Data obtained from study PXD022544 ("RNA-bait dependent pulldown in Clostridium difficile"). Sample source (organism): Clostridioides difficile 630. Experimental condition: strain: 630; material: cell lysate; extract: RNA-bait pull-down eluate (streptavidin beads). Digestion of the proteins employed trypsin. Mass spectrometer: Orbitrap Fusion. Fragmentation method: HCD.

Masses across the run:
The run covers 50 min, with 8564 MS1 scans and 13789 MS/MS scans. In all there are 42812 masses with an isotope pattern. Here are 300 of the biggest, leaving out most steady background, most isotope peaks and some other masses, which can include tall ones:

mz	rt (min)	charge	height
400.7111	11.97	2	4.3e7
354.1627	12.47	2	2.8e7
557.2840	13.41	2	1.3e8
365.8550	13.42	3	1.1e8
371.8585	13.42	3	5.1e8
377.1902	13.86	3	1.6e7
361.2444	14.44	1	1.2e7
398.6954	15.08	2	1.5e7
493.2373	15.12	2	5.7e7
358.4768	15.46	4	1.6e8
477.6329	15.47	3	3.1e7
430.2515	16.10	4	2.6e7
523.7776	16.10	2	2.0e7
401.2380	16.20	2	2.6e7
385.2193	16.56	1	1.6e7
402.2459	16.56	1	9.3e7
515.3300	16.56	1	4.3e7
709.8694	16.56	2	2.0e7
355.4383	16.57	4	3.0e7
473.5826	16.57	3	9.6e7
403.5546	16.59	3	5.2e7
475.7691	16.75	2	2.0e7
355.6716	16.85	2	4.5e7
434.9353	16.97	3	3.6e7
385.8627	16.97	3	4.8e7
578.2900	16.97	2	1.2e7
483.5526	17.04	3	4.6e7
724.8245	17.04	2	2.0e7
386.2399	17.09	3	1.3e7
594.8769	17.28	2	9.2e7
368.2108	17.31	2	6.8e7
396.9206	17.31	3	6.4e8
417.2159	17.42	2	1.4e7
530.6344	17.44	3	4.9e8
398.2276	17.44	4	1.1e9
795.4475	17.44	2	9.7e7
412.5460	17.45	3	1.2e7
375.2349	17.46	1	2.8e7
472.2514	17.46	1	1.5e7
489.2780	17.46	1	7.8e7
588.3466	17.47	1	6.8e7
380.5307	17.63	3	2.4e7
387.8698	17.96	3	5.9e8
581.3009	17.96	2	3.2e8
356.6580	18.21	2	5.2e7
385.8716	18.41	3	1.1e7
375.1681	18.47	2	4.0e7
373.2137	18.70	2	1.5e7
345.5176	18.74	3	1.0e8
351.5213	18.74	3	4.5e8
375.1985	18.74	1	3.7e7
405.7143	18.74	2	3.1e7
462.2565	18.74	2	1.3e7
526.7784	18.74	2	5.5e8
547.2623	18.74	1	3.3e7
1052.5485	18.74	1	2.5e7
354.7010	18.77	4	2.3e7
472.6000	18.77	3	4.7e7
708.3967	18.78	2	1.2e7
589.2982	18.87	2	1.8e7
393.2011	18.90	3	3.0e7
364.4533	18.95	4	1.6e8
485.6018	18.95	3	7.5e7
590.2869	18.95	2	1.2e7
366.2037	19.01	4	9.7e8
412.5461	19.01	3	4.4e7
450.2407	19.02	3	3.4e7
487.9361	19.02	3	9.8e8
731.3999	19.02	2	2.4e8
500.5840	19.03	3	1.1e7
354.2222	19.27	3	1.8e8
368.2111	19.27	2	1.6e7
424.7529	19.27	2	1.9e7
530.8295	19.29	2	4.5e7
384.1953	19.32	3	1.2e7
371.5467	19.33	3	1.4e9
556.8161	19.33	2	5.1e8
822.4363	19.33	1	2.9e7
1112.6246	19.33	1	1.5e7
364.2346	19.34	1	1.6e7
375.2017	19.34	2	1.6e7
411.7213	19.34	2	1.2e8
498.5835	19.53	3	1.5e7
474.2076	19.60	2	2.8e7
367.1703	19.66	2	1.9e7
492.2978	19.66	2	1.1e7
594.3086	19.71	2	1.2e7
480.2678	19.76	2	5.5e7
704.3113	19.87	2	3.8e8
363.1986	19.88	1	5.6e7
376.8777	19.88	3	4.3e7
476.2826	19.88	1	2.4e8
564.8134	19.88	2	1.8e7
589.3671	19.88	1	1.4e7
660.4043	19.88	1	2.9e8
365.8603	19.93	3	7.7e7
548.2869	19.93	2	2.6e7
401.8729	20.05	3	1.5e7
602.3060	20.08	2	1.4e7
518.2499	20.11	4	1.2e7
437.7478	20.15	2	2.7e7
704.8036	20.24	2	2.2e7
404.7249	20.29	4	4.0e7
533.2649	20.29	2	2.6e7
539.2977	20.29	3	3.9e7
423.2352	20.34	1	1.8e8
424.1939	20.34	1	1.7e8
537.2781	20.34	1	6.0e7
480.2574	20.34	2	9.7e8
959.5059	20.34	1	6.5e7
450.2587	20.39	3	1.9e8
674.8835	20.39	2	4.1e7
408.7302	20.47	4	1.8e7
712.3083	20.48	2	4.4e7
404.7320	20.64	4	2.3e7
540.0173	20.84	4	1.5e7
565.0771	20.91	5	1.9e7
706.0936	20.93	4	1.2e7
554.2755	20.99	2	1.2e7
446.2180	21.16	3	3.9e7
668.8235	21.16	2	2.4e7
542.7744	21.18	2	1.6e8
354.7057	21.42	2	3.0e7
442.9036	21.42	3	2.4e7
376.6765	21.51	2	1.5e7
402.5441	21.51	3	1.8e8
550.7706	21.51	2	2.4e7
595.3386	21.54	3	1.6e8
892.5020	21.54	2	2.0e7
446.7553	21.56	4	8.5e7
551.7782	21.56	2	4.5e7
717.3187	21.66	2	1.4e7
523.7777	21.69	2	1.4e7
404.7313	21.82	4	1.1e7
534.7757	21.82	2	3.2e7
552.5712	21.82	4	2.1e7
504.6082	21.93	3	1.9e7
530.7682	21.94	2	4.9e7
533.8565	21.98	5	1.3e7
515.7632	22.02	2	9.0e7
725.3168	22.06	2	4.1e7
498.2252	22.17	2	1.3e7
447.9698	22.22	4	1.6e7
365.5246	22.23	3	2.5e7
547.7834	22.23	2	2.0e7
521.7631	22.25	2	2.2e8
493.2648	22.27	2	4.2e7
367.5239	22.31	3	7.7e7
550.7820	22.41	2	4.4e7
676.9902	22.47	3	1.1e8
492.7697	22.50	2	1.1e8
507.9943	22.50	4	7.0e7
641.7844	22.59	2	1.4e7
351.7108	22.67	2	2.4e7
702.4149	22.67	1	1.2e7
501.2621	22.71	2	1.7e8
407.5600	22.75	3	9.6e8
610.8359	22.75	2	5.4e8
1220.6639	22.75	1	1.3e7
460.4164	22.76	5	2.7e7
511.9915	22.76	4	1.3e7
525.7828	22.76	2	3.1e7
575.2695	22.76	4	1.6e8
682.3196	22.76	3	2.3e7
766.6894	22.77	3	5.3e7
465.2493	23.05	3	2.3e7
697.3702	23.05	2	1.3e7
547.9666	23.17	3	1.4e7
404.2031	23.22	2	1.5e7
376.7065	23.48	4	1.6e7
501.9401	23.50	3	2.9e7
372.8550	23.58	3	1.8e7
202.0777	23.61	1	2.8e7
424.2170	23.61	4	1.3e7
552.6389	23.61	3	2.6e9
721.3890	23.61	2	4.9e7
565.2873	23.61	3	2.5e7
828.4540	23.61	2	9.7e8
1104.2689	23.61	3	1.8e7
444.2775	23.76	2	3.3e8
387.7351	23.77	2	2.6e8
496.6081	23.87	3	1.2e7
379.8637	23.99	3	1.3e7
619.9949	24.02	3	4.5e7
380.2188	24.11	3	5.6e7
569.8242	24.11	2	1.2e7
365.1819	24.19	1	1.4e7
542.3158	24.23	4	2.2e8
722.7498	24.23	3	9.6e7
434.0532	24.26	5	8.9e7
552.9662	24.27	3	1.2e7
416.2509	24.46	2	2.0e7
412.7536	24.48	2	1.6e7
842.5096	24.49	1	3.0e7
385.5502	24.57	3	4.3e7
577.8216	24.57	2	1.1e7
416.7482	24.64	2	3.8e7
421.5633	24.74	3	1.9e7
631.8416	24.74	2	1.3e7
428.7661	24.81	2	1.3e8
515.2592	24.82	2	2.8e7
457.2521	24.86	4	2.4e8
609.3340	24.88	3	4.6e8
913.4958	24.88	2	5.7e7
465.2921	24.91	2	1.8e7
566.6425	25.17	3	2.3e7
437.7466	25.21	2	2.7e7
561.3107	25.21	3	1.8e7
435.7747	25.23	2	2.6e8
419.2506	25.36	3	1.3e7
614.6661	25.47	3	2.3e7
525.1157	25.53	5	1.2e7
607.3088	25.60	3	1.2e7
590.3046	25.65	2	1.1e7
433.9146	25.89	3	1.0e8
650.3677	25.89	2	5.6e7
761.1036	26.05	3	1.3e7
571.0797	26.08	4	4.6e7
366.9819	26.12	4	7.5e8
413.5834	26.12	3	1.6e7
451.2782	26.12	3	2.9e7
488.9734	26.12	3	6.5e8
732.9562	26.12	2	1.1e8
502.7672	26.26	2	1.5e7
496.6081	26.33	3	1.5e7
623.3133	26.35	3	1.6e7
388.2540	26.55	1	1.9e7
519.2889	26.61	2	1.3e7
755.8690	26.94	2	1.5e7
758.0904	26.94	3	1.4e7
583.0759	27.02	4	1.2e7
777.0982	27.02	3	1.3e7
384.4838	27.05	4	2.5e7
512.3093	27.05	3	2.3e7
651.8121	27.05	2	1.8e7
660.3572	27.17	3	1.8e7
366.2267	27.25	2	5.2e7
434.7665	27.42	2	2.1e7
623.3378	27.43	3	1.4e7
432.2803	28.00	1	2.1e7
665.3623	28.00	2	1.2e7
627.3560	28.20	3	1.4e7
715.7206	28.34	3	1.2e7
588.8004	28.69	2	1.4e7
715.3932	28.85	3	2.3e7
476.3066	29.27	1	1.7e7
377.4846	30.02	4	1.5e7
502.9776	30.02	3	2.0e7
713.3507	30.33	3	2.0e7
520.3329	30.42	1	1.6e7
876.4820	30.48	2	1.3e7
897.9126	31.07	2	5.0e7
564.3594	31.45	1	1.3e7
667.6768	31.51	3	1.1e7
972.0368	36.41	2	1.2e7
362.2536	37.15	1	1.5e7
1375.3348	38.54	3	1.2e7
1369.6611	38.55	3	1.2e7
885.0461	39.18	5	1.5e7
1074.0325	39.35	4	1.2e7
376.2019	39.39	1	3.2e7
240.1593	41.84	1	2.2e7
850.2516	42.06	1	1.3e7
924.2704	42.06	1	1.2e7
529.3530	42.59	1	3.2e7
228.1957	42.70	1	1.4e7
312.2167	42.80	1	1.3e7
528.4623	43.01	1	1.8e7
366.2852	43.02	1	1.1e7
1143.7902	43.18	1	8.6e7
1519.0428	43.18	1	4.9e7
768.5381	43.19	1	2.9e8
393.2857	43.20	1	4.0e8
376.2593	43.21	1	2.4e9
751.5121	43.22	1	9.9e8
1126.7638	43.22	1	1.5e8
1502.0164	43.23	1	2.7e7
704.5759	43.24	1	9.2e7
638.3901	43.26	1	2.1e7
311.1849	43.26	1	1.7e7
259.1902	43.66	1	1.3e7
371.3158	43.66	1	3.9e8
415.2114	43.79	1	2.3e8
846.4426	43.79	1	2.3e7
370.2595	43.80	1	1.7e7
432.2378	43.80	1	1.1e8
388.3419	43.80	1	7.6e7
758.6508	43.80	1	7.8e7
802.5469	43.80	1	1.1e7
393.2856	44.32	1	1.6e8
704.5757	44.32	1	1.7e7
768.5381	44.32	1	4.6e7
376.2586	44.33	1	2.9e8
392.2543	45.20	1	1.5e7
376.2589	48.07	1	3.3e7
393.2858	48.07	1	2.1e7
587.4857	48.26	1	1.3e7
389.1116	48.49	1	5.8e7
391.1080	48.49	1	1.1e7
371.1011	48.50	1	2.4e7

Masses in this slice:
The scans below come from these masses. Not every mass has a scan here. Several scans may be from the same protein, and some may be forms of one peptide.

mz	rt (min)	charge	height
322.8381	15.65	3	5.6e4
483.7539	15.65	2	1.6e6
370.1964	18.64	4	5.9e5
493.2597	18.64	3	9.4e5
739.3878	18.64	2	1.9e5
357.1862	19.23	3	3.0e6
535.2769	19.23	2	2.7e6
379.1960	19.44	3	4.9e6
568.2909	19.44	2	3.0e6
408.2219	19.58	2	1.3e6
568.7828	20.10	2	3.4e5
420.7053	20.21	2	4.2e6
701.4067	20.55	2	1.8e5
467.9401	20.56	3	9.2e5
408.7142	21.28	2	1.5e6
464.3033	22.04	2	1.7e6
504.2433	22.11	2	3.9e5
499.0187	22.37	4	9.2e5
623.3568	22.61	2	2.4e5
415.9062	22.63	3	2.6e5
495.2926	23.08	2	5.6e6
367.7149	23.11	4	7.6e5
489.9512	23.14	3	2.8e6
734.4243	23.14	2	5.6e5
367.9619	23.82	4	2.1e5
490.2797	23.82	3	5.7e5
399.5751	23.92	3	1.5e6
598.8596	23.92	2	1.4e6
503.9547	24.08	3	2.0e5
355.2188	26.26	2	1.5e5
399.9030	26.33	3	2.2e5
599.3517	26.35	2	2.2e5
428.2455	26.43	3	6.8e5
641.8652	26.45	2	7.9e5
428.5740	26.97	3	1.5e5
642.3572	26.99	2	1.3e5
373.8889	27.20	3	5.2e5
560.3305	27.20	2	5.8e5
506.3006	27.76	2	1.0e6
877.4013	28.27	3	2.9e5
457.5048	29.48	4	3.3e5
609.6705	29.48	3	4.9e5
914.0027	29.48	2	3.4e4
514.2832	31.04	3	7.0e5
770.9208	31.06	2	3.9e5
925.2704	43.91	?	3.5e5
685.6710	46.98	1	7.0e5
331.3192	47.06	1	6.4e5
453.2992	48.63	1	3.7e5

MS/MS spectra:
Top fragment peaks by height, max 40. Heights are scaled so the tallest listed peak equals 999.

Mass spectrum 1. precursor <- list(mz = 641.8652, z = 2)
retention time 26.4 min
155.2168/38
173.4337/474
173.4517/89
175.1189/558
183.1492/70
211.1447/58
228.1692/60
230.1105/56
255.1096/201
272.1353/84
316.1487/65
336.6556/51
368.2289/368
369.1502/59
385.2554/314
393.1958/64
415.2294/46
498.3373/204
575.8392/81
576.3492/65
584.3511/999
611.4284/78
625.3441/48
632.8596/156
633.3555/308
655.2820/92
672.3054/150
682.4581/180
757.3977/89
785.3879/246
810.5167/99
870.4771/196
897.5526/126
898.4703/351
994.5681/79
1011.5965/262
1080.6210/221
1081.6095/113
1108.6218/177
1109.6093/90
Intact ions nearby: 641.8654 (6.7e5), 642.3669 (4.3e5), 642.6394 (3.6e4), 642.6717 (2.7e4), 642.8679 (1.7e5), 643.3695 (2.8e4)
Explained peaks: 584.3511 = y10++, 175.1189 = y1, 368.2289 = y3-NH3, 898.4703 = b8, 385.2554 = y3, 633.3555 = precursor-NH3++, 1011.5965 = y9, 785.3879 = b7, 1080.6210 = a10, 498.3373 = y4, 255.1096 = b2-NH3, 870.4771 = a8, 682.4581 = y6, 1108.6218 = b10, 632.8596 = precursor-H2O++, 672.3054 = b6, 897.5526 = y8, 810.5167 = y7, 655.2820 = b6-NH3, 757.3977 = a7, 272.1353 = b2, 575.8392 = y10-NH3++, 994.5681 = y9-NH3, 611.4284 = y5, 183.1492 = int. LP-CO, 393.1958 = b7++, 369.1502 = b3-NH3, 211.1447 = int. LP, 336.6556 = b6++
Best candidate: DRNSQAILPLR, confident, 99%

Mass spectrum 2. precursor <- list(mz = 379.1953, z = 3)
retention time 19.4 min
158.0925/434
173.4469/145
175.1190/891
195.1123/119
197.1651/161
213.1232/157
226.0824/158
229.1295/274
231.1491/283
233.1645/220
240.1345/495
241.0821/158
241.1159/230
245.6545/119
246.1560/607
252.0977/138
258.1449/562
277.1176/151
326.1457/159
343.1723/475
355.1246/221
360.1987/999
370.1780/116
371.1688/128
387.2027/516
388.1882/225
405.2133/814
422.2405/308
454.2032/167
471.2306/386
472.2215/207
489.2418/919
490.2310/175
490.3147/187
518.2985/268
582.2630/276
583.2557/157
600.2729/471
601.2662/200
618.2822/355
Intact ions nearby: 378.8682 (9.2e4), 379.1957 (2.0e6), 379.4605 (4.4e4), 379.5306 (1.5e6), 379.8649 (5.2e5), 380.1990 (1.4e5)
Explained peaks: 360.1987 = y3, 489.2418 = y4, 175.1190 = y1, 405.2133 = b3, 246.1560 = y2, 258.1449 = b2, 387.2027 = b3-H2O, 240.1345 = b2-H2O, 343.1723 = y3-NH3, 600.2729 = y5-H2O, 158.0925 = y1-NH3, 471.2306 = y4-H2O, 618.2822 = y5, 229.1295 = y2-NH3, 518.2985 = b4, 241.1159 = b2-NH3, 388.1882 = b3-NH3, 277.1176 = int. EF
Best candidate: KEFIEENAR, confident, 99%

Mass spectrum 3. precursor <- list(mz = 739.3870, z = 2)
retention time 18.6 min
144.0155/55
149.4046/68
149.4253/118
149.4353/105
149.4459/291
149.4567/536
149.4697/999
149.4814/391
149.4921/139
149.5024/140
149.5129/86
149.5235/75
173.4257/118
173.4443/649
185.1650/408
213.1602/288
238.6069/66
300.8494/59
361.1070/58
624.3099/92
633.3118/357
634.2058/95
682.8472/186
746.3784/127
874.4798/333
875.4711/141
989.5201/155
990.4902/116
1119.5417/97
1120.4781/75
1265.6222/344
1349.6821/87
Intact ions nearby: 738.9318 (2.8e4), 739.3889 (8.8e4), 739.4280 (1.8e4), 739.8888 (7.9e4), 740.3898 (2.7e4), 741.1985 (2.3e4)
Explained peaks: 185.1650 = a2, 633.3118 = y10++, 1265.6222 = y10, 874.4798 = y7, 213.1602 = b2, 682.8472 = y11++, 989.5201 = y8, 746.3784 = y6, 624.3099 = y10-H2O++
Best candidate: IVFEDKREGQEK, probable, 90%

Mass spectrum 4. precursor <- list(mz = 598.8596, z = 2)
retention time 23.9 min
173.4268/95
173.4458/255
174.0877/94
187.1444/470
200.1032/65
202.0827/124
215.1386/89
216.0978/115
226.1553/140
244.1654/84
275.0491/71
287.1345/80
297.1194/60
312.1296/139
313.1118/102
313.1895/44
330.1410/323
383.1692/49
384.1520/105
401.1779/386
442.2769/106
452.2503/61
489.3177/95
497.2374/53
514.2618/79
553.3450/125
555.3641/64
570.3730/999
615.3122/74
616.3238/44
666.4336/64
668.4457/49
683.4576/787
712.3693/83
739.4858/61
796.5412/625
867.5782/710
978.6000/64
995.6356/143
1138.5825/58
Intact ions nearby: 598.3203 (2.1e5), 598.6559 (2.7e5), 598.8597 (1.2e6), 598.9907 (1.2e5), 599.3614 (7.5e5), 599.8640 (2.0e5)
Explained peaks: 570.3730 = y5, 683.4576 = y6, 867.5782 = y8, 796.5412 = y7, 401.1779 = b4, 330.1410 = b3, 995.6356 = y9, 312.1296 = b3-H2O, 553.3450 = y5-NH3, 202.0827 = b2, 216.0978 = int. SQ, 384.1520 = b4-NH3, 313.1118 = b3-NH3, 174.0877 = a2, 287.1345 = int. SQA, 514.2618 = b5, 200.1032 = int. QA, 666.4336 = y6-NH3, 497.2374 = b5-NH3, 383.1692 = b4-H2O, 313.1895 = int. QAI
Best candidate: NSQAILPLRGK, confident, 99%

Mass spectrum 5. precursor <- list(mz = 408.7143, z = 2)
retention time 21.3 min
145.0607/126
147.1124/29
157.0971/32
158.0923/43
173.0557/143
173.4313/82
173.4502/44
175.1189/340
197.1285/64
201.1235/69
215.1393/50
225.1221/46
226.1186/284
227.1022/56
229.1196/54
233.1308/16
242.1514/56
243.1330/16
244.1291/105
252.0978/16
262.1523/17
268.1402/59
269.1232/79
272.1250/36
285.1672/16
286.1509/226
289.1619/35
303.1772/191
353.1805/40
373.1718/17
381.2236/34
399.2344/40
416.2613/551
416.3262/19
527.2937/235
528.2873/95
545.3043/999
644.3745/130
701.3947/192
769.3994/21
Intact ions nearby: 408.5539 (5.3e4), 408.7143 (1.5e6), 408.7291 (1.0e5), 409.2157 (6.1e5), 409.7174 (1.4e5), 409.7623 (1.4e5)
Explained peaks: 545.3043 = y4, 416.2613 = y3, 175.1189 = y1, 527.2937 = y4-H2O, 286.1509 = y2-NH3, 701.3947 = y6, 303.1772 = y2, 173.0557 = b2, 644.3745 = y5, 145.0607 = a2, 244.1291 = a3, 201.1235 = int. VE-CO, 242.1514 = int. LQ, 229.1196 = int. VE, 215.1393 = int. EL-CO, 225.1221 = int. EL-H2O, 158.0923 = y1-NH3, 399.2344 = y3-NH3, 272.1250 = b3, 157.0971 = int. GV, 243.1330 = int. EL, 285.1672 = y2-H2O
Best candidate: N(deam)GVELQR, confident, 99%

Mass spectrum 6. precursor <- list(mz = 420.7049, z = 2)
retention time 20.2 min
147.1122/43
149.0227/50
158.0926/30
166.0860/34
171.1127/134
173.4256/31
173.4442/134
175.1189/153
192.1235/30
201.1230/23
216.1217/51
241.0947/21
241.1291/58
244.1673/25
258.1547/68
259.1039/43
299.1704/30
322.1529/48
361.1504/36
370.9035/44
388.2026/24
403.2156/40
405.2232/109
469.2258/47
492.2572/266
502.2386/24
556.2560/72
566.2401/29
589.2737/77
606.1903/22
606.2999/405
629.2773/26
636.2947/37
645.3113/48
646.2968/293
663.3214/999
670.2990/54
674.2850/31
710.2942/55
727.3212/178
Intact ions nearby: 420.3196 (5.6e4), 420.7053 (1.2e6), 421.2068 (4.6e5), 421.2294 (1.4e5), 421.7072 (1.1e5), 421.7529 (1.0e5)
Explained peaks: 663.3214 = y6-CH4SO, 606.2999 = y5-CH4SO, 492.2572 = y4-CH4SO, 727.3212 = y6, 175.1189 = y1, 171.1127 = b2, 405.2232 = y3-CH4SO, 556.2560 = y4, 258.1547 = y2-CH4SO, 710.2942 = y6-NH3, 670.2990 = y5, 322.1529 = y2, 469.2258 = y3, 259.1039 = int. GNS, 158.0926 = y1-NH3, 241.0947 = int. GNS-H2O
Best candidate: LGNSFM(ox)R, confident, 99%

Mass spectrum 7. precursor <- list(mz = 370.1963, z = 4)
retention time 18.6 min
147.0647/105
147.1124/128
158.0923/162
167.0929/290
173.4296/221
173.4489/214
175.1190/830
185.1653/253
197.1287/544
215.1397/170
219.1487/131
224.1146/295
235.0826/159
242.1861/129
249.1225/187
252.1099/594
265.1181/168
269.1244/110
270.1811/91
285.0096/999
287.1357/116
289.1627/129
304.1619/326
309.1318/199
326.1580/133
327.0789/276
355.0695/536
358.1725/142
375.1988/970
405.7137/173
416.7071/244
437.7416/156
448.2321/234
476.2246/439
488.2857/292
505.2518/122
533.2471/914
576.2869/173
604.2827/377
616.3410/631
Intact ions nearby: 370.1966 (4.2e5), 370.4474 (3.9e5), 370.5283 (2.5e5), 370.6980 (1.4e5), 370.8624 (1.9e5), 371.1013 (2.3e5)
Explained peaks: 185.1653 = a2, 437.7416 = y7++, 147.1124 = y1
Best candidate: IVFEDKREGQEK, possible, 60%

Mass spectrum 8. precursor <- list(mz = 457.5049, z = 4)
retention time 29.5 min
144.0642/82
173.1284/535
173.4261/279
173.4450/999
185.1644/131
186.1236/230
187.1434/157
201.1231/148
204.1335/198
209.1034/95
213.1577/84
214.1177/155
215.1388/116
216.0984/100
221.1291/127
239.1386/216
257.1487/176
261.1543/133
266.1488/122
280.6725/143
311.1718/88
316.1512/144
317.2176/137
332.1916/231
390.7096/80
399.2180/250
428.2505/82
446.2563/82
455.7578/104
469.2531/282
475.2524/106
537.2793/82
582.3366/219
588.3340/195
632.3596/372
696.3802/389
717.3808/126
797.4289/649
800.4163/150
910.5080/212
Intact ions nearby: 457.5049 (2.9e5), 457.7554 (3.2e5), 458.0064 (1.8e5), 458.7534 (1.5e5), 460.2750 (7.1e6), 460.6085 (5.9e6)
Explained peaks: 797.4289 = y8, 173.1284 = int. TV-CO, 696.3802 = y7, 469.2531 = y5, 399.2180 = y8++, 332.1916 = y4, 186.1236 = y2-H2O, 582.3366 = y6, 910.5080 = y9, 204.1335 = y2, 588.3340 = b6, 187.1434 = int. TL-CO, 800.4163 = b8-H2O, 201.1231 = int. TV, 261.1543 = y3, 717.3808 = b7, 215.1388 = int. TL, 475.2524 = b5, 455.7578 = y9++, 216.0984 = int. TN, 209.1034 = int. HA, 428.2505 = int. VLTN, 390.7096 = y8-NH3++
Best candidate: TGKSTLETVLTNLHAGGK, confident, 99%

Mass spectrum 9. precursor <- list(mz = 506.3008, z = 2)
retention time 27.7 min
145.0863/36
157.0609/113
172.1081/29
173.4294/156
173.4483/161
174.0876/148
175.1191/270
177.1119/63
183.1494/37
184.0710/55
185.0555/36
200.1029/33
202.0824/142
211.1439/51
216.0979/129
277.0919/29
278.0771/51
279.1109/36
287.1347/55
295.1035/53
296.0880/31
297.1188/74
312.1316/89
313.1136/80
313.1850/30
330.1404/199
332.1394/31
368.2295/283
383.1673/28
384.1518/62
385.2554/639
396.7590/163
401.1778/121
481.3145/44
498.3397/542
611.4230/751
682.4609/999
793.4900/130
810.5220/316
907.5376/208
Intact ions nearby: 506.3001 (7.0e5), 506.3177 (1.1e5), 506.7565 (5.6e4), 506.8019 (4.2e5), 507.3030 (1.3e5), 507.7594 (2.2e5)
Relative to scan 4, this peptide measures about 185.12 Da lighter. Recurring here: scan 4's b2, b3 and b4. Moved by the same mass: that scan's y5 to 385.2554 (y3 here), y6 to 498.3397 (y4 here), y7 to 611.4230 (y5 here), y8 to 682.4609 (y6 here), y9 to 810.5220 (y7 here).
Explained peaks: 682.4609 = y6, 611.4230 = y5, 385.2554 = y3, 498.3397 = y4, 810.5220 = y7, 368.2295 = y3-NH3, 175.1191 = y1, 330.1404 = b3, 174.0876 = a2, 202.0824 = b2, 793.4900 = y7-NH3, 216.0979 = int. SQ, 401.1778 = b4, 312.1316 = b3-H2O, 313.1136 = b3-NH3, 384.1518 = b4-NH3, 184.0710 = b2-H2O, 287.1347 = int. SQA, 211.1439 = int. LP, 481.3145 = y4-NH3, 183.1494 = int. LP-CO, 185.0555 = b2-NH3, 200.1029 = int. QA, 313.1850 = int. QAI, 172.1081 = int. QA-CO, 383.1673 = b4-H2O
Best candidate: NSQAILPLR, confident, 99%

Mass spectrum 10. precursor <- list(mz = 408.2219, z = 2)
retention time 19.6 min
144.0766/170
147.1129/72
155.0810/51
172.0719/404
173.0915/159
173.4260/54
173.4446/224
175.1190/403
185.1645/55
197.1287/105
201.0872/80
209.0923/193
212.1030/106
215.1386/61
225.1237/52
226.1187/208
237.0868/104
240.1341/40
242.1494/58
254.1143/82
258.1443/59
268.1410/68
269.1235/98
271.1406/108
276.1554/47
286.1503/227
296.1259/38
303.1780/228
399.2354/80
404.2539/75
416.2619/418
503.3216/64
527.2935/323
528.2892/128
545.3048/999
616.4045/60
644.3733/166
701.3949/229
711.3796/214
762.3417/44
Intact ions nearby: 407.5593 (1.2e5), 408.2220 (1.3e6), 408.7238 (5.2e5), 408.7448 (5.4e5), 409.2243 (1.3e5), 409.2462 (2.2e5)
Relative to scan 5, the neutral mass is about 0.98 Da lighter. Shared peaks include that scan's y1, y2, y3, y4, y5 and y6. Moved by the same mass: that scan's b2 to 172.0719, b3 to 271.1406.
Explained peaks: 545.3048 = y4, 416.2619 = y3, 172.0719 = b2, 175.1190 = y1, 527.2935 = y4-H2O, 701.3949 = y6, 303.1780 = y2, 286.1503 = y2-NH3, 144.0766 = a2, 644.3733 = y5, 271.1406 = b3, 254.1143 = b3-NH3, 399.2354 = y3-NH3, 242.1494 = int. LQ
Best candidate: NGVELQR, confident, 99%

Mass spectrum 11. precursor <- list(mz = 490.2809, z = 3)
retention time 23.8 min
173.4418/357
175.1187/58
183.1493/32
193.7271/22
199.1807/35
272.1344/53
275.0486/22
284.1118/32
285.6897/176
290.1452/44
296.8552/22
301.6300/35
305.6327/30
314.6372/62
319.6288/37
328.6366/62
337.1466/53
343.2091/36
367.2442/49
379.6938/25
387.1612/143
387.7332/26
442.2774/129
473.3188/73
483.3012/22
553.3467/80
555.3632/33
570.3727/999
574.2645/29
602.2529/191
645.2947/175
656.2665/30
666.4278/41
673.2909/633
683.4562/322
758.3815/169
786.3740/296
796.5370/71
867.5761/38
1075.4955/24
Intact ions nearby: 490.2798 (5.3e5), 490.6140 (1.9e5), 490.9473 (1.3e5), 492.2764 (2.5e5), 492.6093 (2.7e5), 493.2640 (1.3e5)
Relative to scan 4, the neutral mass is about 272.12 Da heavier. The peaks in common include scan 4's y5, y6, y7 and y8. Shifted by that mass: that scan's b3 to 602.2529 (b5 here), b4 to 673.2909 (b6 here), b5 to 786.3740 (b7 here).
Explained peaks: 570.3727 = y5, 673.2909 = b6, 683.4562 = y6, 786.3740 = b7, 602.2529 = b5, 285.6897 = y5++, 645.2947 = a6, 758.3815 = a7, 387.1612 = b3, 553.3467 = y5-NH3, 473.3188 = y4, 796.5370 = y7, 328.6366 = b6-NH3++, 272.1344 = b2, 337.1466 = b6++, 367.2442 = int. PLR, 666.4278 = y6-NH3, 867.5761 = y8, 343.2091 = y3-NH3, 301.6300 = b5++, 656.2665 = b6-NH3
Best candidate: DRN(deam)SQAILPLRGK, confident, 98%

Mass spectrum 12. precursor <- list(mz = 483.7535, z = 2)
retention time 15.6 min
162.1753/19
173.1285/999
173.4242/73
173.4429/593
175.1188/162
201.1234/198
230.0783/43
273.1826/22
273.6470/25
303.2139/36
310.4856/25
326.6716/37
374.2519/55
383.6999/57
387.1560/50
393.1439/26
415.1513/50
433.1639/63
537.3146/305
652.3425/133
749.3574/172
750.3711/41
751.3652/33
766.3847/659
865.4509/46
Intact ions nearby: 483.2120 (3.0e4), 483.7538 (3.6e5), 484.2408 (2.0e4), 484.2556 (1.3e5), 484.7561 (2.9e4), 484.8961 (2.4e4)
Explained peaks: 173.1285 = a2, 766.3847 = y6, 537.3146 = y4, 201.1234 = b2, 749.3574 = y6-NH3, 175.1188 = y1, 652.3425 = y5, 383.6999 = y6++, 374.2519 = y3, 865.4509 = y7, 230.0783 = int. ND, 326.6716 = y5++, 303.2139 = y2, 393.1439 = int. NDY
Best candidate: TVNDYAKR, confident, 99%

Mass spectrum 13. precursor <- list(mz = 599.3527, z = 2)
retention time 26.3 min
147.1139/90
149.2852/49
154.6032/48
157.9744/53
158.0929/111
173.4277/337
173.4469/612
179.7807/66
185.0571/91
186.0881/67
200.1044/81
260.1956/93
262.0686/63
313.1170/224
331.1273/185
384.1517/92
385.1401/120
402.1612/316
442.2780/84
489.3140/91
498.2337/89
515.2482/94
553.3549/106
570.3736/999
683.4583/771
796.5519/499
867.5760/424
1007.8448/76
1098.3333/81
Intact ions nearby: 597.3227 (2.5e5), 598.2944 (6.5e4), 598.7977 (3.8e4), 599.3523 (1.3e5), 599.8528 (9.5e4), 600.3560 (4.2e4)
Against scan 4, this peptide measures about 0.99 Da heavier. Recurring here: that scan's y5, y6, y7 and y8. Moved by the same mass: scan 4's b3 to 331.1273, b4 to 402.1612, b5 to 515.2482.
Explained peaks: 570.3736 = y5, 683.4583 = y6, 796.5519 = y7, 867.5760 = y8, 402.1612 = b4, 313.1170 = b3-H2O, 331.1273 = b3, 385.1401 = b4-NH3, 553.3549 = y5-NH3, 515.2482 = b5, 384.1517 = b4-H2O, 185.0571 = b2-H2O, 147.1139 = y1, 200.1044 = int. QA
Best candidate: N(deam)SQAILPLRGK, probable, 90%; NSQ(deam)AILPLRGK, unlikely, 5%
The doubt is over which residue is modified.

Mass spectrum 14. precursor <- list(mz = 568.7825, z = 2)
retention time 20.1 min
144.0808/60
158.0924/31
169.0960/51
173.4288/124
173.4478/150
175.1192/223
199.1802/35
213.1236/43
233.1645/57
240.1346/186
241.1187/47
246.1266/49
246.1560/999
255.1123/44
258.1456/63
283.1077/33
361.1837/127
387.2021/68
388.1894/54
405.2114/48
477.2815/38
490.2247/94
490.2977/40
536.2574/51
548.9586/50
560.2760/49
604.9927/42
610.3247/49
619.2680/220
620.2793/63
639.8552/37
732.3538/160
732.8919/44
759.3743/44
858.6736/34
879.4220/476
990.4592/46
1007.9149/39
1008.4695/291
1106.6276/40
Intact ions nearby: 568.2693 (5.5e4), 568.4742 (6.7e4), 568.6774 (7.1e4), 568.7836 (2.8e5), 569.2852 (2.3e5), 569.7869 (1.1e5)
Against scan 2, the neutral mass is about 0.99 Da heavier. The peaks in common include that scan's b2, b3, y1 and y2. Shifted by that mass: that scan's y3 to 361.1837, y4 to 490.2247, y5 to 619.2680.
Explained peaks: 246.1560 = y2, 879.4220 = y7, 1008.4695 = y8, 175.1192 = y1, 619.2680 = y5, 240.1346 = b2-H2O, 732.3538 = y6, 361.1837 = y3, 490.2247 = y4, 387.2021 = b3-H2O, 258.1456 = b2, 388.1894 = b3-NH3, 560.2760 = precursor-NH3++, 405.2114 = b3, 241.1187 = b2-NH3, 990.4592 = y8-H2O, 158.0924 = y1-NH3
Best candidate: KEFIEEN(deam)AR, confident, 99%

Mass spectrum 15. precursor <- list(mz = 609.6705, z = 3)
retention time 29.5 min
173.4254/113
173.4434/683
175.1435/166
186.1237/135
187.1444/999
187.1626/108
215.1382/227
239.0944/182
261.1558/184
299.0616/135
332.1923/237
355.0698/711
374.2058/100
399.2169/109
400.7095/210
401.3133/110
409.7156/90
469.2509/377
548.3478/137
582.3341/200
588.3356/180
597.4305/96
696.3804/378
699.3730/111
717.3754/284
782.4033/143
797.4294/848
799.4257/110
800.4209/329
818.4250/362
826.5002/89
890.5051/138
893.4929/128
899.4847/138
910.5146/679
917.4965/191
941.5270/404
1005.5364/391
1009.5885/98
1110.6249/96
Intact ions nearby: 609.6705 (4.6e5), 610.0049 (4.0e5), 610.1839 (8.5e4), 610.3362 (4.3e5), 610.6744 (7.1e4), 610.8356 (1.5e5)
Same neutral mass as scan 8, in a different charge state and at about the same time. The peaks in common include that scan's y3, y4, y5, y6, y7, y8, y8++ and y9.
Explained peaks: 187.1444 = int. TL-CO, 797.4294 = y8, 910.5146 = y9, 696.3804 = y7, 469.2509 = y5, 818.4250 = b8, 800.4209 = b8-H2O, 717.3754 = b7, 332.1923 = y4, 215.1382 = int. TL, 400.7095 = b8-H2O++, 582.3341 = y6, 917.4965 = b9, 261.1558 = y3, 588.3356 = b6, 899.4847 = b9-H2O, 186.1237 = y2-H2O, 893.4929 = y9-NH3, 699.3730 = b7-H2O, 399.2169 = y8++, 374.2058 = b4, 1009.5885 = y10, 1110.6249 = y11, 409.7156 = b8++
Best candidate: TGKSTLETVLTNLHAGGK, confident, 99%

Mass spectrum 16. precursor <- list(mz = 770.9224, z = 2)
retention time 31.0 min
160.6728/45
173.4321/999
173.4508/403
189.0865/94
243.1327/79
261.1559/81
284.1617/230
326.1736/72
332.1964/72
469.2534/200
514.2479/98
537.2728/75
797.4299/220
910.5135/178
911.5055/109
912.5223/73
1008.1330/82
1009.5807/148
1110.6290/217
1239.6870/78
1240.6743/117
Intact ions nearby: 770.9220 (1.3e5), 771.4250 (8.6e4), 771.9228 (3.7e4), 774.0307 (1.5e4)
Relative to scan 15, this peptide measures about 286.16 Da lighter. Recurring here: that scan's y3, y4, y5, y8, y9, y10 and y11.
Explained peaks: 284.1617 = b3-H2O, 797.4299 = y8, 1110.6290 = y11, 469.2534 = y5, 910.5135 = y9, 1009.5807 = y10, 514.2479 = b5-H2O, 189.0865 = b2, 261.1559 = y3, 243.1327 = int. LE, 332.1964 = y4
Best candidate: STLETVLTNLHAGGK, confident, 99%

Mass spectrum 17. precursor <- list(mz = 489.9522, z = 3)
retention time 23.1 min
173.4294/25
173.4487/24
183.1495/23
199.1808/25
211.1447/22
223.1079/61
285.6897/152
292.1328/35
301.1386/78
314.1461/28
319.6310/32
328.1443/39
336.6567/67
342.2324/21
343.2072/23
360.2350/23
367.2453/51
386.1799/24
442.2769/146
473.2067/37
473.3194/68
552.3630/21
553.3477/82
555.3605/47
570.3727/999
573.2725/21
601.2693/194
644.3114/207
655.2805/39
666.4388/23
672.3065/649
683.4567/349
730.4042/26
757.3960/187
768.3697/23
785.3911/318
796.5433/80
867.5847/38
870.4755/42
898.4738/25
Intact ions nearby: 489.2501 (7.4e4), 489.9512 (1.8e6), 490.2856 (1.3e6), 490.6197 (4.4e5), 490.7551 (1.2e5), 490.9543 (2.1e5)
Against scan 11, this peptide measures about 0.99 Da lighter. The peaks in common include scan 11's y4, y5, y5++, y6, y7 and y8. Moved by the same mass, divided by the ion's charge: scan 11's b3 to 386.1799, b5 to 601.2693, b5++ to 301.1386, b6 to 672.3065, b6++ to 336.6567.
Explained peaks: 570.3727 = y5, 672.3065 = b6, 683.4567 = y6, 785.3911 = b7, 644.3114 = a6, 601.2693 = b5, 757.3960 = a7, 285.6897 = y5++, 553.3477 = y5-NH3, 796.5433 = y7, 301.1386 = b5++, 473.3194 = y4, 336.6567 = b6++, 367.2453 = int. PLR, 870.4755 = a8, 655.2805 = b6-NH3, 328.1443 = b6-NH3++, 867.5847 = y8, 473.2067 = b4, 292.1328 = b5-H2O++, 898.4738 = b8, 386.1799 = b3, 343.2072 = y3-NH3, 360.2350 = y3, 183.1495 = int. LP-CO, 768.3697 = b7-NH3, 211.1447 = int. LP, 573.2725 = a5, 342.2324 = y6++
Best candidate: DRNSQAILPLRGK, confident, 99%

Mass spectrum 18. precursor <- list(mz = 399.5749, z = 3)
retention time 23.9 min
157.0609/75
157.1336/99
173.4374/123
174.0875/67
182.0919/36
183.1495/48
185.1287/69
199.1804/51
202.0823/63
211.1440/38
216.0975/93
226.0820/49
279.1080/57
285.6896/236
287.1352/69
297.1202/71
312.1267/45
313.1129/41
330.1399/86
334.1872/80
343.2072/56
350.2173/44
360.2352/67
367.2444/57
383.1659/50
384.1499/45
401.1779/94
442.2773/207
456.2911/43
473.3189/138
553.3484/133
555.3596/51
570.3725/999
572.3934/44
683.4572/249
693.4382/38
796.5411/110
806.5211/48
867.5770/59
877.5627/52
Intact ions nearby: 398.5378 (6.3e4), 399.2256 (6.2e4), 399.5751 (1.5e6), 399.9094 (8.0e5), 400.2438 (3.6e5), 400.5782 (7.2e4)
The same neutral mass as scan 4, at another charge and at about the same time. The peaks in common include scan 4's b2, b3, b4, y5, y6, y7 and y8.
Explained peaks: 570.3725 = y5, 683.4572 = y6, 285.6896 = y5++, 473.3189 = y4, 553.3484 = y5-NH3, 796.5411 = y7, 157.1336 = int. AI-CO, 401.1779 = b4, 216.0975 = int. SQ, 330.1399 = b3, 287.1352 = int. SQA, 185.1287 = int. AI, 174.0875 = a2, 360.2352 = y3, 202.0823 = b2, 867.5770 = y8, 367.2444 = int. PLR, 343.2072 = y3-NH3, 383.1659 = b4-H2O, 183.1495 = int. LP-CO, 384.1499 = b4-NH3, 312.1267 = b3-H2O, 456.2911 = y4-NH3, 313.1129 = b3-NH3, 211.1440 = int. LP
Best candidate: NSQAILPLRGK, confident, 99%

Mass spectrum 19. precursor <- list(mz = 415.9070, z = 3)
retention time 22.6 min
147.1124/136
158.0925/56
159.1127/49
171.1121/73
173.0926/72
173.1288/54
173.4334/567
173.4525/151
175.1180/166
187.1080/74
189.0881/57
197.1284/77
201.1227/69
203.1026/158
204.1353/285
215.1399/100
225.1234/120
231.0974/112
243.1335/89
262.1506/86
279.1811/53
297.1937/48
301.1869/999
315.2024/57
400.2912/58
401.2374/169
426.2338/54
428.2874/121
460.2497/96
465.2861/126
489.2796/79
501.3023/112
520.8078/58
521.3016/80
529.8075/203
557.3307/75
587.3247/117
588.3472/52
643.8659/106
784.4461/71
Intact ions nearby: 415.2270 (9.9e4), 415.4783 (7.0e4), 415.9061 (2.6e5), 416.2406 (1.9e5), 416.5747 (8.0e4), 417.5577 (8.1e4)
Explained peaks: 301.1869 = y3, 204.1353 = y2, 147.1124 = y1, 428.2874 = b4, 501.3023 = y5, 557.3307 = b5, 187.1080 = y2-NH3, 400.2912 = a4, 315.2024 = b3, 297.1937 = b3-H2O
Best candidate: KSVLESTSLPGK, confident, 99%

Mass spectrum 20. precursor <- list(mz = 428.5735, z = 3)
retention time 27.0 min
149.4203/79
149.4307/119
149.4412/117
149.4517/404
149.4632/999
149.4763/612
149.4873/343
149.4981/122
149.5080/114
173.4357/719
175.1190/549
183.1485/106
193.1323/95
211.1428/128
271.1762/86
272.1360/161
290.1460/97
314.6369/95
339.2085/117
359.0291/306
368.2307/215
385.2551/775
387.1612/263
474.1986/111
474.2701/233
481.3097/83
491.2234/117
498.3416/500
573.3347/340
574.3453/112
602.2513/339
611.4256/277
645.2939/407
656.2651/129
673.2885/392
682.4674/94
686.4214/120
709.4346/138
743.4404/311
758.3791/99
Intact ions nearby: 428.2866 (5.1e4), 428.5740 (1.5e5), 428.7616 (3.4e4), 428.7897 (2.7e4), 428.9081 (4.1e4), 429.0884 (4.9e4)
Against scan 1, the neutral mass is about 0.98 Da heavier. The peaks in common include that scan's b2, y1, y3, y4, y5 and y6. Shifted by that mass: that scan's b6 to 673.2885.
Explained peaks: 385.2551 = y3, 175.1190 = y1, 498.3416 = y4, 645.2939 = a6, 673.2885 = b6, 602.2513 = b5, 611.4256 = y5, 387.1612 = b3, 368.2307 = y3-NH3, 272.1360 = b2, 656.2651 = b6-NH3, 474.1986 = b4, 193.1323 = y3++, 682.4674 = y6, 271.1762 = y2-NH3, 481.3097 = y4-NH3
Best candidate: DRN(deam)SQAILPLR, confident, 98%

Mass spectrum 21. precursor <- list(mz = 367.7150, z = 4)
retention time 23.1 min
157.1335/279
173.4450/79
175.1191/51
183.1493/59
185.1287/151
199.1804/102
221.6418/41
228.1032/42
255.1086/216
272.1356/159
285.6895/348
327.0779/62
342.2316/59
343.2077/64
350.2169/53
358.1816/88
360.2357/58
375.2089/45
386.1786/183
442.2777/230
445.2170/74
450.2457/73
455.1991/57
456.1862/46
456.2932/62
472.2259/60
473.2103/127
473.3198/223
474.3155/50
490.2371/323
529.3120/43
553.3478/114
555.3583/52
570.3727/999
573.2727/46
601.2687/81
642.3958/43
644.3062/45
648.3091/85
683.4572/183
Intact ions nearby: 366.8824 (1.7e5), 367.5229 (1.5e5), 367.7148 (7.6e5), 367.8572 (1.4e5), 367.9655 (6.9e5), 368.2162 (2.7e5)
Same neutral mass as scan 17, in a different charge state and at about the same time. The peaks in common include scan 17's b4, b5, y3, y4, y5, y5++, y6 and y6++.
Explained peaks: 570.3727 = y5, 285.6895 = y5++, 157.1335 = int. AI-CO, 473.3198 = y4, 255.1086 = b2-NH3, 683.4572 = y6, 386.1786 = b3, 272.1356 = b2, 185.1287 = int. AI, 473.2103 = b4, 553.3478 = y5-NH3, 358.1816 = a3, 601.2687 = b5, 445.2170 = a4, 343.2077 = y3-NH3, 456.2932 = y4-NH3, 342.2316 = y6++, 360.2357 = y3, 455.1991 = b4-H2O, 573.2727 = a5, 456.1862 = b4-NH3, 228.1032 = b4-H2O++
Best candidate: DRNSQAILPLRGK, confident, 99%

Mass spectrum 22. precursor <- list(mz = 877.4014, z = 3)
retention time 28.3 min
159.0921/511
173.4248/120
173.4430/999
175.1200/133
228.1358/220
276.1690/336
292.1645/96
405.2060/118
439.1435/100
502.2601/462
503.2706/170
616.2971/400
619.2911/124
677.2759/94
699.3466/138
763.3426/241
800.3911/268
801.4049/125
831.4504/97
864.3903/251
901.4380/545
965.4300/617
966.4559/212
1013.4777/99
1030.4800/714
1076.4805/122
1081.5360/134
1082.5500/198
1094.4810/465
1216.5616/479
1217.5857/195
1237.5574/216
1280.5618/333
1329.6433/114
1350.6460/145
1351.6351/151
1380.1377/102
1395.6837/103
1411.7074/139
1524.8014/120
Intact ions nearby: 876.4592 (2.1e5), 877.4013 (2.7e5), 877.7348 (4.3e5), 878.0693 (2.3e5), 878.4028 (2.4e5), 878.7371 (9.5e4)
Explained peaks: 1030.4800 = y9-CH4SO, 965.4300 = y8, 901.4380 = y8-CH4SO, 159.0921 = imm W, 1216.5616 = y10-CH4SO, 1094.4810 = y9, 502.2601 = y4, 616.2971 = y5, 276.1690 = y2, 1280.5618 = y10, 800.3911 = y7-CH4SO, 864.3903 = y7, 763.3426 = y6, 228.1358 = int. GLG, 1237.5574 = b11, 1350.6460 = b12, 699.3466 = y6-CH4SO, 175.1200 = y1, 619.2911 = b11++, 1076.4805 = y9-H2O, 405.2060 = y3, 1329.6433 = y11-CH4SO, 292.1645 = b2
Best candidate: YKGLGEM(ox)NAEQLWETTM(ox)NPETR, confident, 99%

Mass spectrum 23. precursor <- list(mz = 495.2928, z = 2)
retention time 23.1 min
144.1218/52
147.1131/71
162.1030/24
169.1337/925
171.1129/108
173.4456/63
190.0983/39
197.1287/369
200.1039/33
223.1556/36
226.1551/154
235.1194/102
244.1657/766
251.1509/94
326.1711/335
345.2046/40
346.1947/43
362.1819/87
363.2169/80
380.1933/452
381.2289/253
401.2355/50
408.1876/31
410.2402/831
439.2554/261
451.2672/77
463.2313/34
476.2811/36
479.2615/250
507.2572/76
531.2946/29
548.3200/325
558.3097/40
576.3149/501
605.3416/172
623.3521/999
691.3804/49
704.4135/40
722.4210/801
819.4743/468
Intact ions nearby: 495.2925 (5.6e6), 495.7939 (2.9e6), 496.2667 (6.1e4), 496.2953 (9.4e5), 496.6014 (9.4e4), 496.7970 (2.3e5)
Explained peaks: 623.3521 = y5, 169.1337 = int. PV-CO, 410.2402 = y7++, 722.4210 = y6, 244.1657 = y2, 576.3149 = int. PVEIH, 819.4743 = y7, 380.1933 = int. EIH, 197.1287 = int. PV, 326.1711 = int. PVE, 439.2554 = int. IPVE, 381.2289 = y3, 479.2615 = int. VEIH, 605.3416 = y5-H2O, 226.1551 = y2-H2O, 171.1129 = b2, 235.1194 = int. HP, 251.1509 = int. IH, 362.1819 = int. EIH-H2O, 363.2169 = y3-H2O, 147.1131 = y1, 401.2355 = y7-H2O++, 704.4135 = y6-H2O, 223.1556 = int. IH-CO
Best candidate: GIPVEIHPK, confident, 99%

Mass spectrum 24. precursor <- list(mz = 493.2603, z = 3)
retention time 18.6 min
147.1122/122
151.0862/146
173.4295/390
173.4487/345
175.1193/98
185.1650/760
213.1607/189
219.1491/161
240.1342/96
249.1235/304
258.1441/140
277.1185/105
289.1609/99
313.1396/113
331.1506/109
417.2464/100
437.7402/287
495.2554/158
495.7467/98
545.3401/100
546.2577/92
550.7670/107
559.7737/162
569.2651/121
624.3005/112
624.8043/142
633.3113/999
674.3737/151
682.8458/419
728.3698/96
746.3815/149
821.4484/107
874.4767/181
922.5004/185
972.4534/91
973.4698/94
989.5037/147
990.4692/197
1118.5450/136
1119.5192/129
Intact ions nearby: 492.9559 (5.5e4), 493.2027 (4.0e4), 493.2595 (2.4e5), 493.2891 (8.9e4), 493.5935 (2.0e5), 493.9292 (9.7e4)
Same neutral mass as scan 3, in a different charge state and at about the same time. The peaks in common include that scan's b2, y6, y7, y8, y10++ and y11++.
Explained peaks: 633.3113 = y10++, 185.1650 = a2, 682.8458 = y11++, 249.1235 = int. FE-CO, 437.7402 = y7++, 213.1607 = b2, 874.4767 = y7, 559.7737 = y9++, 495.2554 = y8++, 746.3815 = y6, 989.5037 = y8, 624.8043 = y10-NH3++, 258.1441 = y2-H2O, 1118.5450 = y9, 147.1122 = y1, 624.3005 = y10-H2O++, 550.7670 = y9-H2O++, 277.1185 = int. FE, 728.3698 = y6-H2O
Best candidate: IVFEDKREGQEK, confident, 99%

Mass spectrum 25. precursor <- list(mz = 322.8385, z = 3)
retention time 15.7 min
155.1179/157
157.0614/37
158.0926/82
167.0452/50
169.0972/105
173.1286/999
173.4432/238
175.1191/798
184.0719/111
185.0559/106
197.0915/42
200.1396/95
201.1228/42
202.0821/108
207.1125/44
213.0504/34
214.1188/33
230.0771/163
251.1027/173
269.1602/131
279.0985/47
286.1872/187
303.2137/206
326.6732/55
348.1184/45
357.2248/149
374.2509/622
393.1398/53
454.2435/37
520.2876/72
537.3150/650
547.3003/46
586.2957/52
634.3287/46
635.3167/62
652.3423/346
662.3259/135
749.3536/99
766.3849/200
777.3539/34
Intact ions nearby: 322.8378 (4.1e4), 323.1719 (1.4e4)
The same neutral mass as scan 12, at another charge and at about the same time. Shared peaks include scan 12's b2, y1, y2, y3, y4, y5, y5++ and y6.
Explained peaks: 173.1286 = a2, 175.1191 = y1, 537.3150 = y4, 374.2509 = y3, 652.3423 = y5, 303.2137 = y2, 766.3849 = y6, 286.1872 = y2-NH3, 251.1027 = int. DY-CO, 230.0771 = int. ND, 357.2248 = y3-NH3, 269.1602 = y4++, 202.0821 = int. ND-CO, 749.3536 = y6-NH3, 200.1396 = int. AK, 158.0926 = y1-NH3, 520.2876 = y4-NH3, 635.3167 = y5-NH3, 326.6732 = y5++, 393.1398 = int. NDY, 279.0985 = int. DY, 634.3287 = y5-H2O, 201.1228 = b2, 214.1188 = int. VN
Best candidate: TVNDYAKR, confident, 99%

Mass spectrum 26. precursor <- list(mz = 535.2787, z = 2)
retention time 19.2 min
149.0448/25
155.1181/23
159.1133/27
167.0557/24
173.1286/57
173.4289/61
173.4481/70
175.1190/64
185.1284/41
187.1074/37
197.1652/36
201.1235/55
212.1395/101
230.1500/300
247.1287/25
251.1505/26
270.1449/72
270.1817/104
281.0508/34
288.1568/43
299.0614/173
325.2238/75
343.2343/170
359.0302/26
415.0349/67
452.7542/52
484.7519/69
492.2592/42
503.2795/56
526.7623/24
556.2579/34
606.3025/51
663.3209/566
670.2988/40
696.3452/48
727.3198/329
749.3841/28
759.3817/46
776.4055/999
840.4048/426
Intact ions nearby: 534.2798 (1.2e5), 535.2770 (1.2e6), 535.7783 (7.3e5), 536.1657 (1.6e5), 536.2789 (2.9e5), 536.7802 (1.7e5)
Against scan 6, this peptide measures about 229.15 Da heavier. The peaks in common include that scan's y1, y4, y5 and y6.
Explained peaks: 776.4055 = y7-CH4SO, 663.3209 = y6-CH4SO, 840.4048 = y7, 727.3198 = y6, 230.1500 = b2, 343.2343 = b3, 212.1395 = b2-H2O, 325.2238 = b3-H2O, 484.7519 = y8++, 175.1190 = y1, 503.2795 = precursor-CH4SO++, 452.7542 = y8-CH4SO++, 606.3025 = y5-CH4SO, 492.2592 = y4-CH4SO, 670.2988 = y5, 556.2579 = y4, 526.7623 = precursor-NH3++
Best candidate: TKLGNSFM(ox)R, confident, 99%

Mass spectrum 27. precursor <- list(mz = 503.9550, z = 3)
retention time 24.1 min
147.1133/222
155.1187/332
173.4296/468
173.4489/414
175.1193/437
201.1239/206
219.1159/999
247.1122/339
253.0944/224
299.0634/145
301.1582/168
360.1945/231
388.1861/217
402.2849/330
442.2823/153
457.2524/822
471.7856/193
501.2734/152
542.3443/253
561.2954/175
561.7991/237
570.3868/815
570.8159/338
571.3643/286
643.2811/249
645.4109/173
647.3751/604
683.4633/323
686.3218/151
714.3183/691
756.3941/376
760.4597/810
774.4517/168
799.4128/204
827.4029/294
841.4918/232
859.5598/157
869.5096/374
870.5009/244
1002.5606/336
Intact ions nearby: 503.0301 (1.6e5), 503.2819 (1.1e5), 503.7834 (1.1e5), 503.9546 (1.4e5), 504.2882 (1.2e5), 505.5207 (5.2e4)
Explained peaks: no assignments
Best candidate: no peptide assigned

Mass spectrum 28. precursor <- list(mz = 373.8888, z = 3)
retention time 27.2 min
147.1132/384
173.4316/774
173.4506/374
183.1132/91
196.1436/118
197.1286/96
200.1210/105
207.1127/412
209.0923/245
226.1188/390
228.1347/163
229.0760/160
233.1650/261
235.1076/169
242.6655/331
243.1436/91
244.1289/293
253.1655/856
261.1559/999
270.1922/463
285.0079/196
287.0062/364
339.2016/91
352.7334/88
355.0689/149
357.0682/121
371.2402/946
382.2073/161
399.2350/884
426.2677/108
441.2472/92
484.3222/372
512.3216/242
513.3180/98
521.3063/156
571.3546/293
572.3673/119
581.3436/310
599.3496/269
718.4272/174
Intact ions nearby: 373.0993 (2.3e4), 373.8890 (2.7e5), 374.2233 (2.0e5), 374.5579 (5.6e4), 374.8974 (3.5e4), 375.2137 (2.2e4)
Explained peaks: 261.1559 = y2, 371.2402 = a3, 399.2350 = b3, 253.1655 = b2-NH3, 270.1922 = b2, 207.1127 = int. SF-CO, 147.1132 = y1, 484.3222 = a4, 581.3436 = b5-H2O, 571.3546 = a5, 244.1289 = y2-NH3, 599.3496 = b5, 512.3216 = b4, 235.1076 = int. SF, 228.1347 = int. LN, 382.2073 = b3-NH3, 521.3063 = y4, 200.1210 = b3++, 243.1436 = y2-H2O
Best candidate: LRELSFLNK, confident, 99%

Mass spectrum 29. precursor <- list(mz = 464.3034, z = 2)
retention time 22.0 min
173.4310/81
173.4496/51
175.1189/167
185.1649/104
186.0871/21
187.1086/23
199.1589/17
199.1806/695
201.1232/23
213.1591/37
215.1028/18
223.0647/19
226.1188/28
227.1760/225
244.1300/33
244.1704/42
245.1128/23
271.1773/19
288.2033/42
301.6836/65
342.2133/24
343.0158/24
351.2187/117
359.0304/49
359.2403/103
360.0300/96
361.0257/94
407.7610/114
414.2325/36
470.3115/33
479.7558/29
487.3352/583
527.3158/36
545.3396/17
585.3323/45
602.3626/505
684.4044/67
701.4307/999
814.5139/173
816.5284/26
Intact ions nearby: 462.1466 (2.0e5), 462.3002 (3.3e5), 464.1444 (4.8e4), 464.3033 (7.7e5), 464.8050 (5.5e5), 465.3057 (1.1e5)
Explained peaks: 701.4307 = y6, 199.1806 = a2, 487.3352 = y4, 602.3626 = y5, 227.1760 = b2, 814.5139 = y7, 175.1189 = y1, 351.2187 = y6++, 407.7610 = y7++, 185.1649 = int. IV-CO, 359.2403 = y3, 684.4044 = y6-NH3, 301.6836 = y5++, 585.3323 = y5-NH3, 288.2033 = y2, 244.1704 = y4++, 213.1591 = int. IV, 414.2325 = int. VDKA, 470.3115 = y4-NH3, 244.1300 = int. DK, 342.2133 = y3-NH3, 187.1086 = int. VD-CO, 271.1773 = y2-NH3, 215.1028 = int. VD
Best candidate: IIVDKALR, confident, 99%

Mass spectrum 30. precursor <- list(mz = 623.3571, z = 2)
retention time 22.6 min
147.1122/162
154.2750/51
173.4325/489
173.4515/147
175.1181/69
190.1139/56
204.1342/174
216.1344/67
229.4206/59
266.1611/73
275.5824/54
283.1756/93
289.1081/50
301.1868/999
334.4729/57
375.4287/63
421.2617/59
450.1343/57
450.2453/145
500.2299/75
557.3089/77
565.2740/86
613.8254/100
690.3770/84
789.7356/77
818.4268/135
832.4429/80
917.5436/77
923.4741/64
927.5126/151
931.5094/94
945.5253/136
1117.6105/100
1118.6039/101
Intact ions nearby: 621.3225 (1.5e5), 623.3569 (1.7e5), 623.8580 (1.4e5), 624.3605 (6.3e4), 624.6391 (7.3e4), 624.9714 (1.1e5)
Same neutral mass as scan 19, at another charge and at about the same time. Shared peaks include that scan's y1, y2 and y3.
Explained peaks: 301.1868 = y3, 204.1342 = y2, 147.1122 = y1, 927.5126 = b9-H2O, 945.5253 = b9, 818.4268 = y8, 1118.6039 = y11 isotope, 1117.6105 = y11, 931.5094 = y9, 283.1756 = y3-H2O, 832.4429 = b8, 216.1344 = b2
Best candidate: KSVLESTSLPGK, confident, 99%

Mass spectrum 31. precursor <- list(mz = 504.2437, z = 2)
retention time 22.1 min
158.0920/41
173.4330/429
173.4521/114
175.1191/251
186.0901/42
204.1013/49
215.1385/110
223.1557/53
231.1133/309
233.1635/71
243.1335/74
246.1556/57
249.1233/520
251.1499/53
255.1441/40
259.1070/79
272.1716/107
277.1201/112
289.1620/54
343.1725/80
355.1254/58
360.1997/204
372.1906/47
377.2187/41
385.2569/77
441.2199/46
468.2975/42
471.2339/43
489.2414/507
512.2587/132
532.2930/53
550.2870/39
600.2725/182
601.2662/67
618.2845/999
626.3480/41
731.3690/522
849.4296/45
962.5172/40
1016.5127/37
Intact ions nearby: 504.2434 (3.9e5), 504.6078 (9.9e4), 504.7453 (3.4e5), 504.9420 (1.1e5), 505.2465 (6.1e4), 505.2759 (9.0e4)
Against scan 2, this peptide measures about 128.09 Da lighter. The peaks in common include that scan's y1, y2, y3, y4 and y5. Shifted by that mass: that scan's b3 to 277.1201 (b2 here).
Explained peaks: 618.2845 = y5, 731.3690 = y6, 249.1233 = a2, 489.2414 = y4, 175.1191 = y1, 360.1997 = y3, 600.2725 = y5-H2O, 277.1201 = b2, 215.1385 = int. IE-CO, 343.1725 = y3-NH3, 259.1070 = b2-H2O, 243.1335 = int. IE, 246.1556 = y2, 372.1906 = b3-H2O, 471.2339 = y4-H2O, 158.0920 = y1-NH3
Best candidate: EFIEENAR, confident, 99%
Likely interfering peptide: EGLLHISHIAHER/3 at m/z 504.61, with 441.2199 = y3, 512.2587 = y4, 849.4296 = y7, 962.5172 = y8

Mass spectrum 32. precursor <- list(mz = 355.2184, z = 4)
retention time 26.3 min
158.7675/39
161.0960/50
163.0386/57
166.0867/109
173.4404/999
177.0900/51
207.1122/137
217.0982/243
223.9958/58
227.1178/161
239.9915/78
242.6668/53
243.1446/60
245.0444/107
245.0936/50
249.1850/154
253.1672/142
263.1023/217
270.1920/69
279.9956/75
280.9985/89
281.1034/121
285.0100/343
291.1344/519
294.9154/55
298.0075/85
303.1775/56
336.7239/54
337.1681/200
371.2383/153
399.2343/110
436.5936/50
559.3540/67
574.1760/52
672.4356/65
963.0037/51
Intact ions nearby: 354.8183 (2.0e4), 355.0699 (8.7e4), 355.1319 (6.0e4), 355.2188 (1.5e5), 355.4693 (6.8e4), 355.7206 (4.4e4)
Relative to scan 28, the neutral mass is about 298.20 Da heavier. Recurring here: scan 28's b2 and b3. Shifted by that mass: scan 28's y2 to 559.3540 (y5 here).
Explained peaks: 371.2383 = a3, 253.1672 = b2-NH3, 399.2343 = b3, 270.1920 = b2, 559.3540 = y5, 672.4356 = y6, 336.7239 = y6++
Best candidate: LRELSFLNKGIK, likely, 75%

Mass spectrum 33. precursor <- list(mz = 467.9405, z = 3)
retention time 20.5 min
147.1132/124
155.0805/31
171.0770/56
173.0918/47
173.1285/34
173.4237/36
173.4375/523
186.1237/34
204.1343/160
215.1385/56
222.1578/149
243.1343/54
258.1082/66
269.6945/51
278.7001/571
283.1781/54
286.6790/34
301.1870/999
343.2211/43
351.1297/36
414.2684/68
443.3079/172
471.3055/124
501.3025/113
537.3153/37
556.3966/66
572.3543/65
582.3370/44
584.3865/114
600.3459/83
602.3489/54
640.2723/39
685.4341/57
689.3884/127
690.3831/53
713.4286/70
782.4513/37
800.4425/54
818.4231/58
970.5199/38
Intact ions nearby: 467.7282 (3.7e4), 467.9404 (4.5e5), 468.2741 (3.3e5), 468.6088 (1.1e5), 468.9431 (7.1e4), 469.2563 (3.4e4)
Against scan 30, this peptide measures about 156.10 Da heavier. The peaks in common include scan 30's y1, y2, y3 and y8.
Explained peaks: 301.1870 = y3, 443.3079 = a4, 204.1343 = y2, 689.3884 = y7, 471.3055 = b4, 147.1132 = y1, 584.3865 = b5, 501.3025 = y5, 713.4286 = b6, 414.2684 = y4, 818.4231 = y8, 685.4341 = a6, 215.1385 = int. LE-CO, 602.3489 = y6, 283.1781 = y3-H2O, 243.1343 = int. LE, 970.5199 = b9-H2O, 782.4513 = b7-H2O, 186.1237 = y2-H2O, 155.0805 = int. PG
Best candidate: RKSVLESTSLPGK, confident, 99%

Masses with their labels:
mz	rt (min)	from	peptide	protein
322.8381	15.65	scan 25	TVNDYAKR	gyrB
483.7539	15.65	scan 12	TVNDYAKR	gyrB
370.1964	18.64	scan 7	IVFEDKREGQEK (uncertain)	gyrB, if the peptide is right
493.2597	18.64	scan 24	IVFEDKREGQEK	gyrB
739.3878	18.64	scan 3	IVFEDKREGQEK	gyrB
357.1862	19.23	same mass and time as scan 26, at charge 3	TKLGNSFM(ox)R	gyrB
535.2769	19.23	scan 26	TKLGNSFM(ox)R	gyrB
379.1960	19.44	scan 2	KEFIEENAR	gyrB
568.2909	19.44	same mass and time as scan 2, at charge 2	KEFIEENAR	gyrB
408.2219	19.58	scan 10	NGVELQR	gyrB
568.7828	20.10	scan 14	KEFIEEN(deam)AR	gyrB
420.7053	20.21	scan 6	LGNSFM(ox)R	gyrB
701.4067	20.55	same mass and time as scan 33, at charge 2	RKSVLESTSLPGK	gyrB
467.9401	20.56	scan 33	RKSVLESTSLPGK	gyrB
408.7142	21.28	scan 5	N(deam)GVELQR	gyrB
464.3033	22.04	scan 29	IIVDKALR	gyrB
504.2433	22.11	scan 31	EFIEENAR	gyrB
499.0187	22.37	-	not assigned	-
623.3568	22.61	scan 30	KSVLESTSLPGK	gyrB
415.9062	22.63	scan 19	KSVLESTSLPGK	gyrB
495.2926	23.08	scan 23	GIPVEIHPK	gyrB
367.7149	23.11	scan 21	DRNSQAILPLRGK	gyrB
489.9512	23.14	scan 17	DRNSQAILPLRGK	gyrB
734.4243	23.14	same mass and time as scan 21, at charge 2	DRNSQAILPLRGK	gyrB
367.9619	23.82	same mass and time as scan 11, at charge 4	DRN(deam)SQAILPLRGK	gyrB
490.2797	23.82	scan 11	DRN(deam)SQAILPLRGK	gyrB
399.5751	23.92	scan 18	NSQAILPLRGK	gyrB
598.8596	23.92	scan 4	NSQAILPLRGK	gyrB
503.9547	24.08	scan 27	not assigned	-
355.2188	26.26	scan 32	LRELSFLNKGIK (uncertain)	gyrB, if the peptide is right
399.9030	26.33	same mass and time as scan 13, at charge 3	N(deam)SQAILPLRGK (site uncertain)	gyrB
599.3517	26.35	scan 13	N(deam)SQAILPLRGK (site uncertain)	gyrB
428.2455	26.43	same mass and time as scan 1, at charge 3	DRNSQAILPLR	gyrB
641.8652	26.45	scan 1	DRNSQAILPLR	gyrB
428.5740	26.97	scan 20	DRN(deam)SQAILPLR	gyrB
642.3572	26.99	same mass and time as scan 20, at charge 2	DRN(deam)SQAILPLR	gyrB
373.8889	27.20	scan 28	LRELSFLNK	gyrB
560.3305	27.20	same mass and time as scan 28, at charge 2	LRELSFLNK	gyrB
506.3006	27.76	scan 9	NSQAILPLR	gyrB
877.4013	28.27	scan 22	YKGLGEM(ox)NAEQLWETTM(ox)NPETR	gyrB
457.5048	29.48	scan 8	TGKSTLETVLTNLHAGGK	gyrB
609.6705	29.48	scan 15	TGKSTLETVLTNLHAGGK	gyrB
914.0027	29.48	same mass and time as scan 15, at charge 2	TGKSTLETVLTNLHAGGK	gyrB
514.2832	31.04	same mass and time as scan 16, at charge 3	STLETVLTNLHAGGK	gyrB
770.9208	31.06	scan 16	STLETVLTNLHAGGK	gyrB
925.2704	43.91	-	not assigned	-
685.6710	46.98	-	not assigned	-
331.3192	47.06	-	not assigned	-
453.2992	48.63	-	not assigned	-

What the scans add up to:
- Scans 1, 2, 3, 4, 5, 6, 8, 9, 10, 11, 12, 13, 14, 15, 16, 17, 18, 19, 20, 21, 22, 23, 24, 25, 26, 28, 29, 30, 31 and 33: 19 peptides of DNA gyrase subunit B (gyrB, Q18C89). These scans cover residues 76-102, 189-197, 201-212, 292-299, 338-346, 370-377, 394-406, 437-449, 561-589 and 618-626 of its 633 residues. Scans 7 and 32 may belong here too.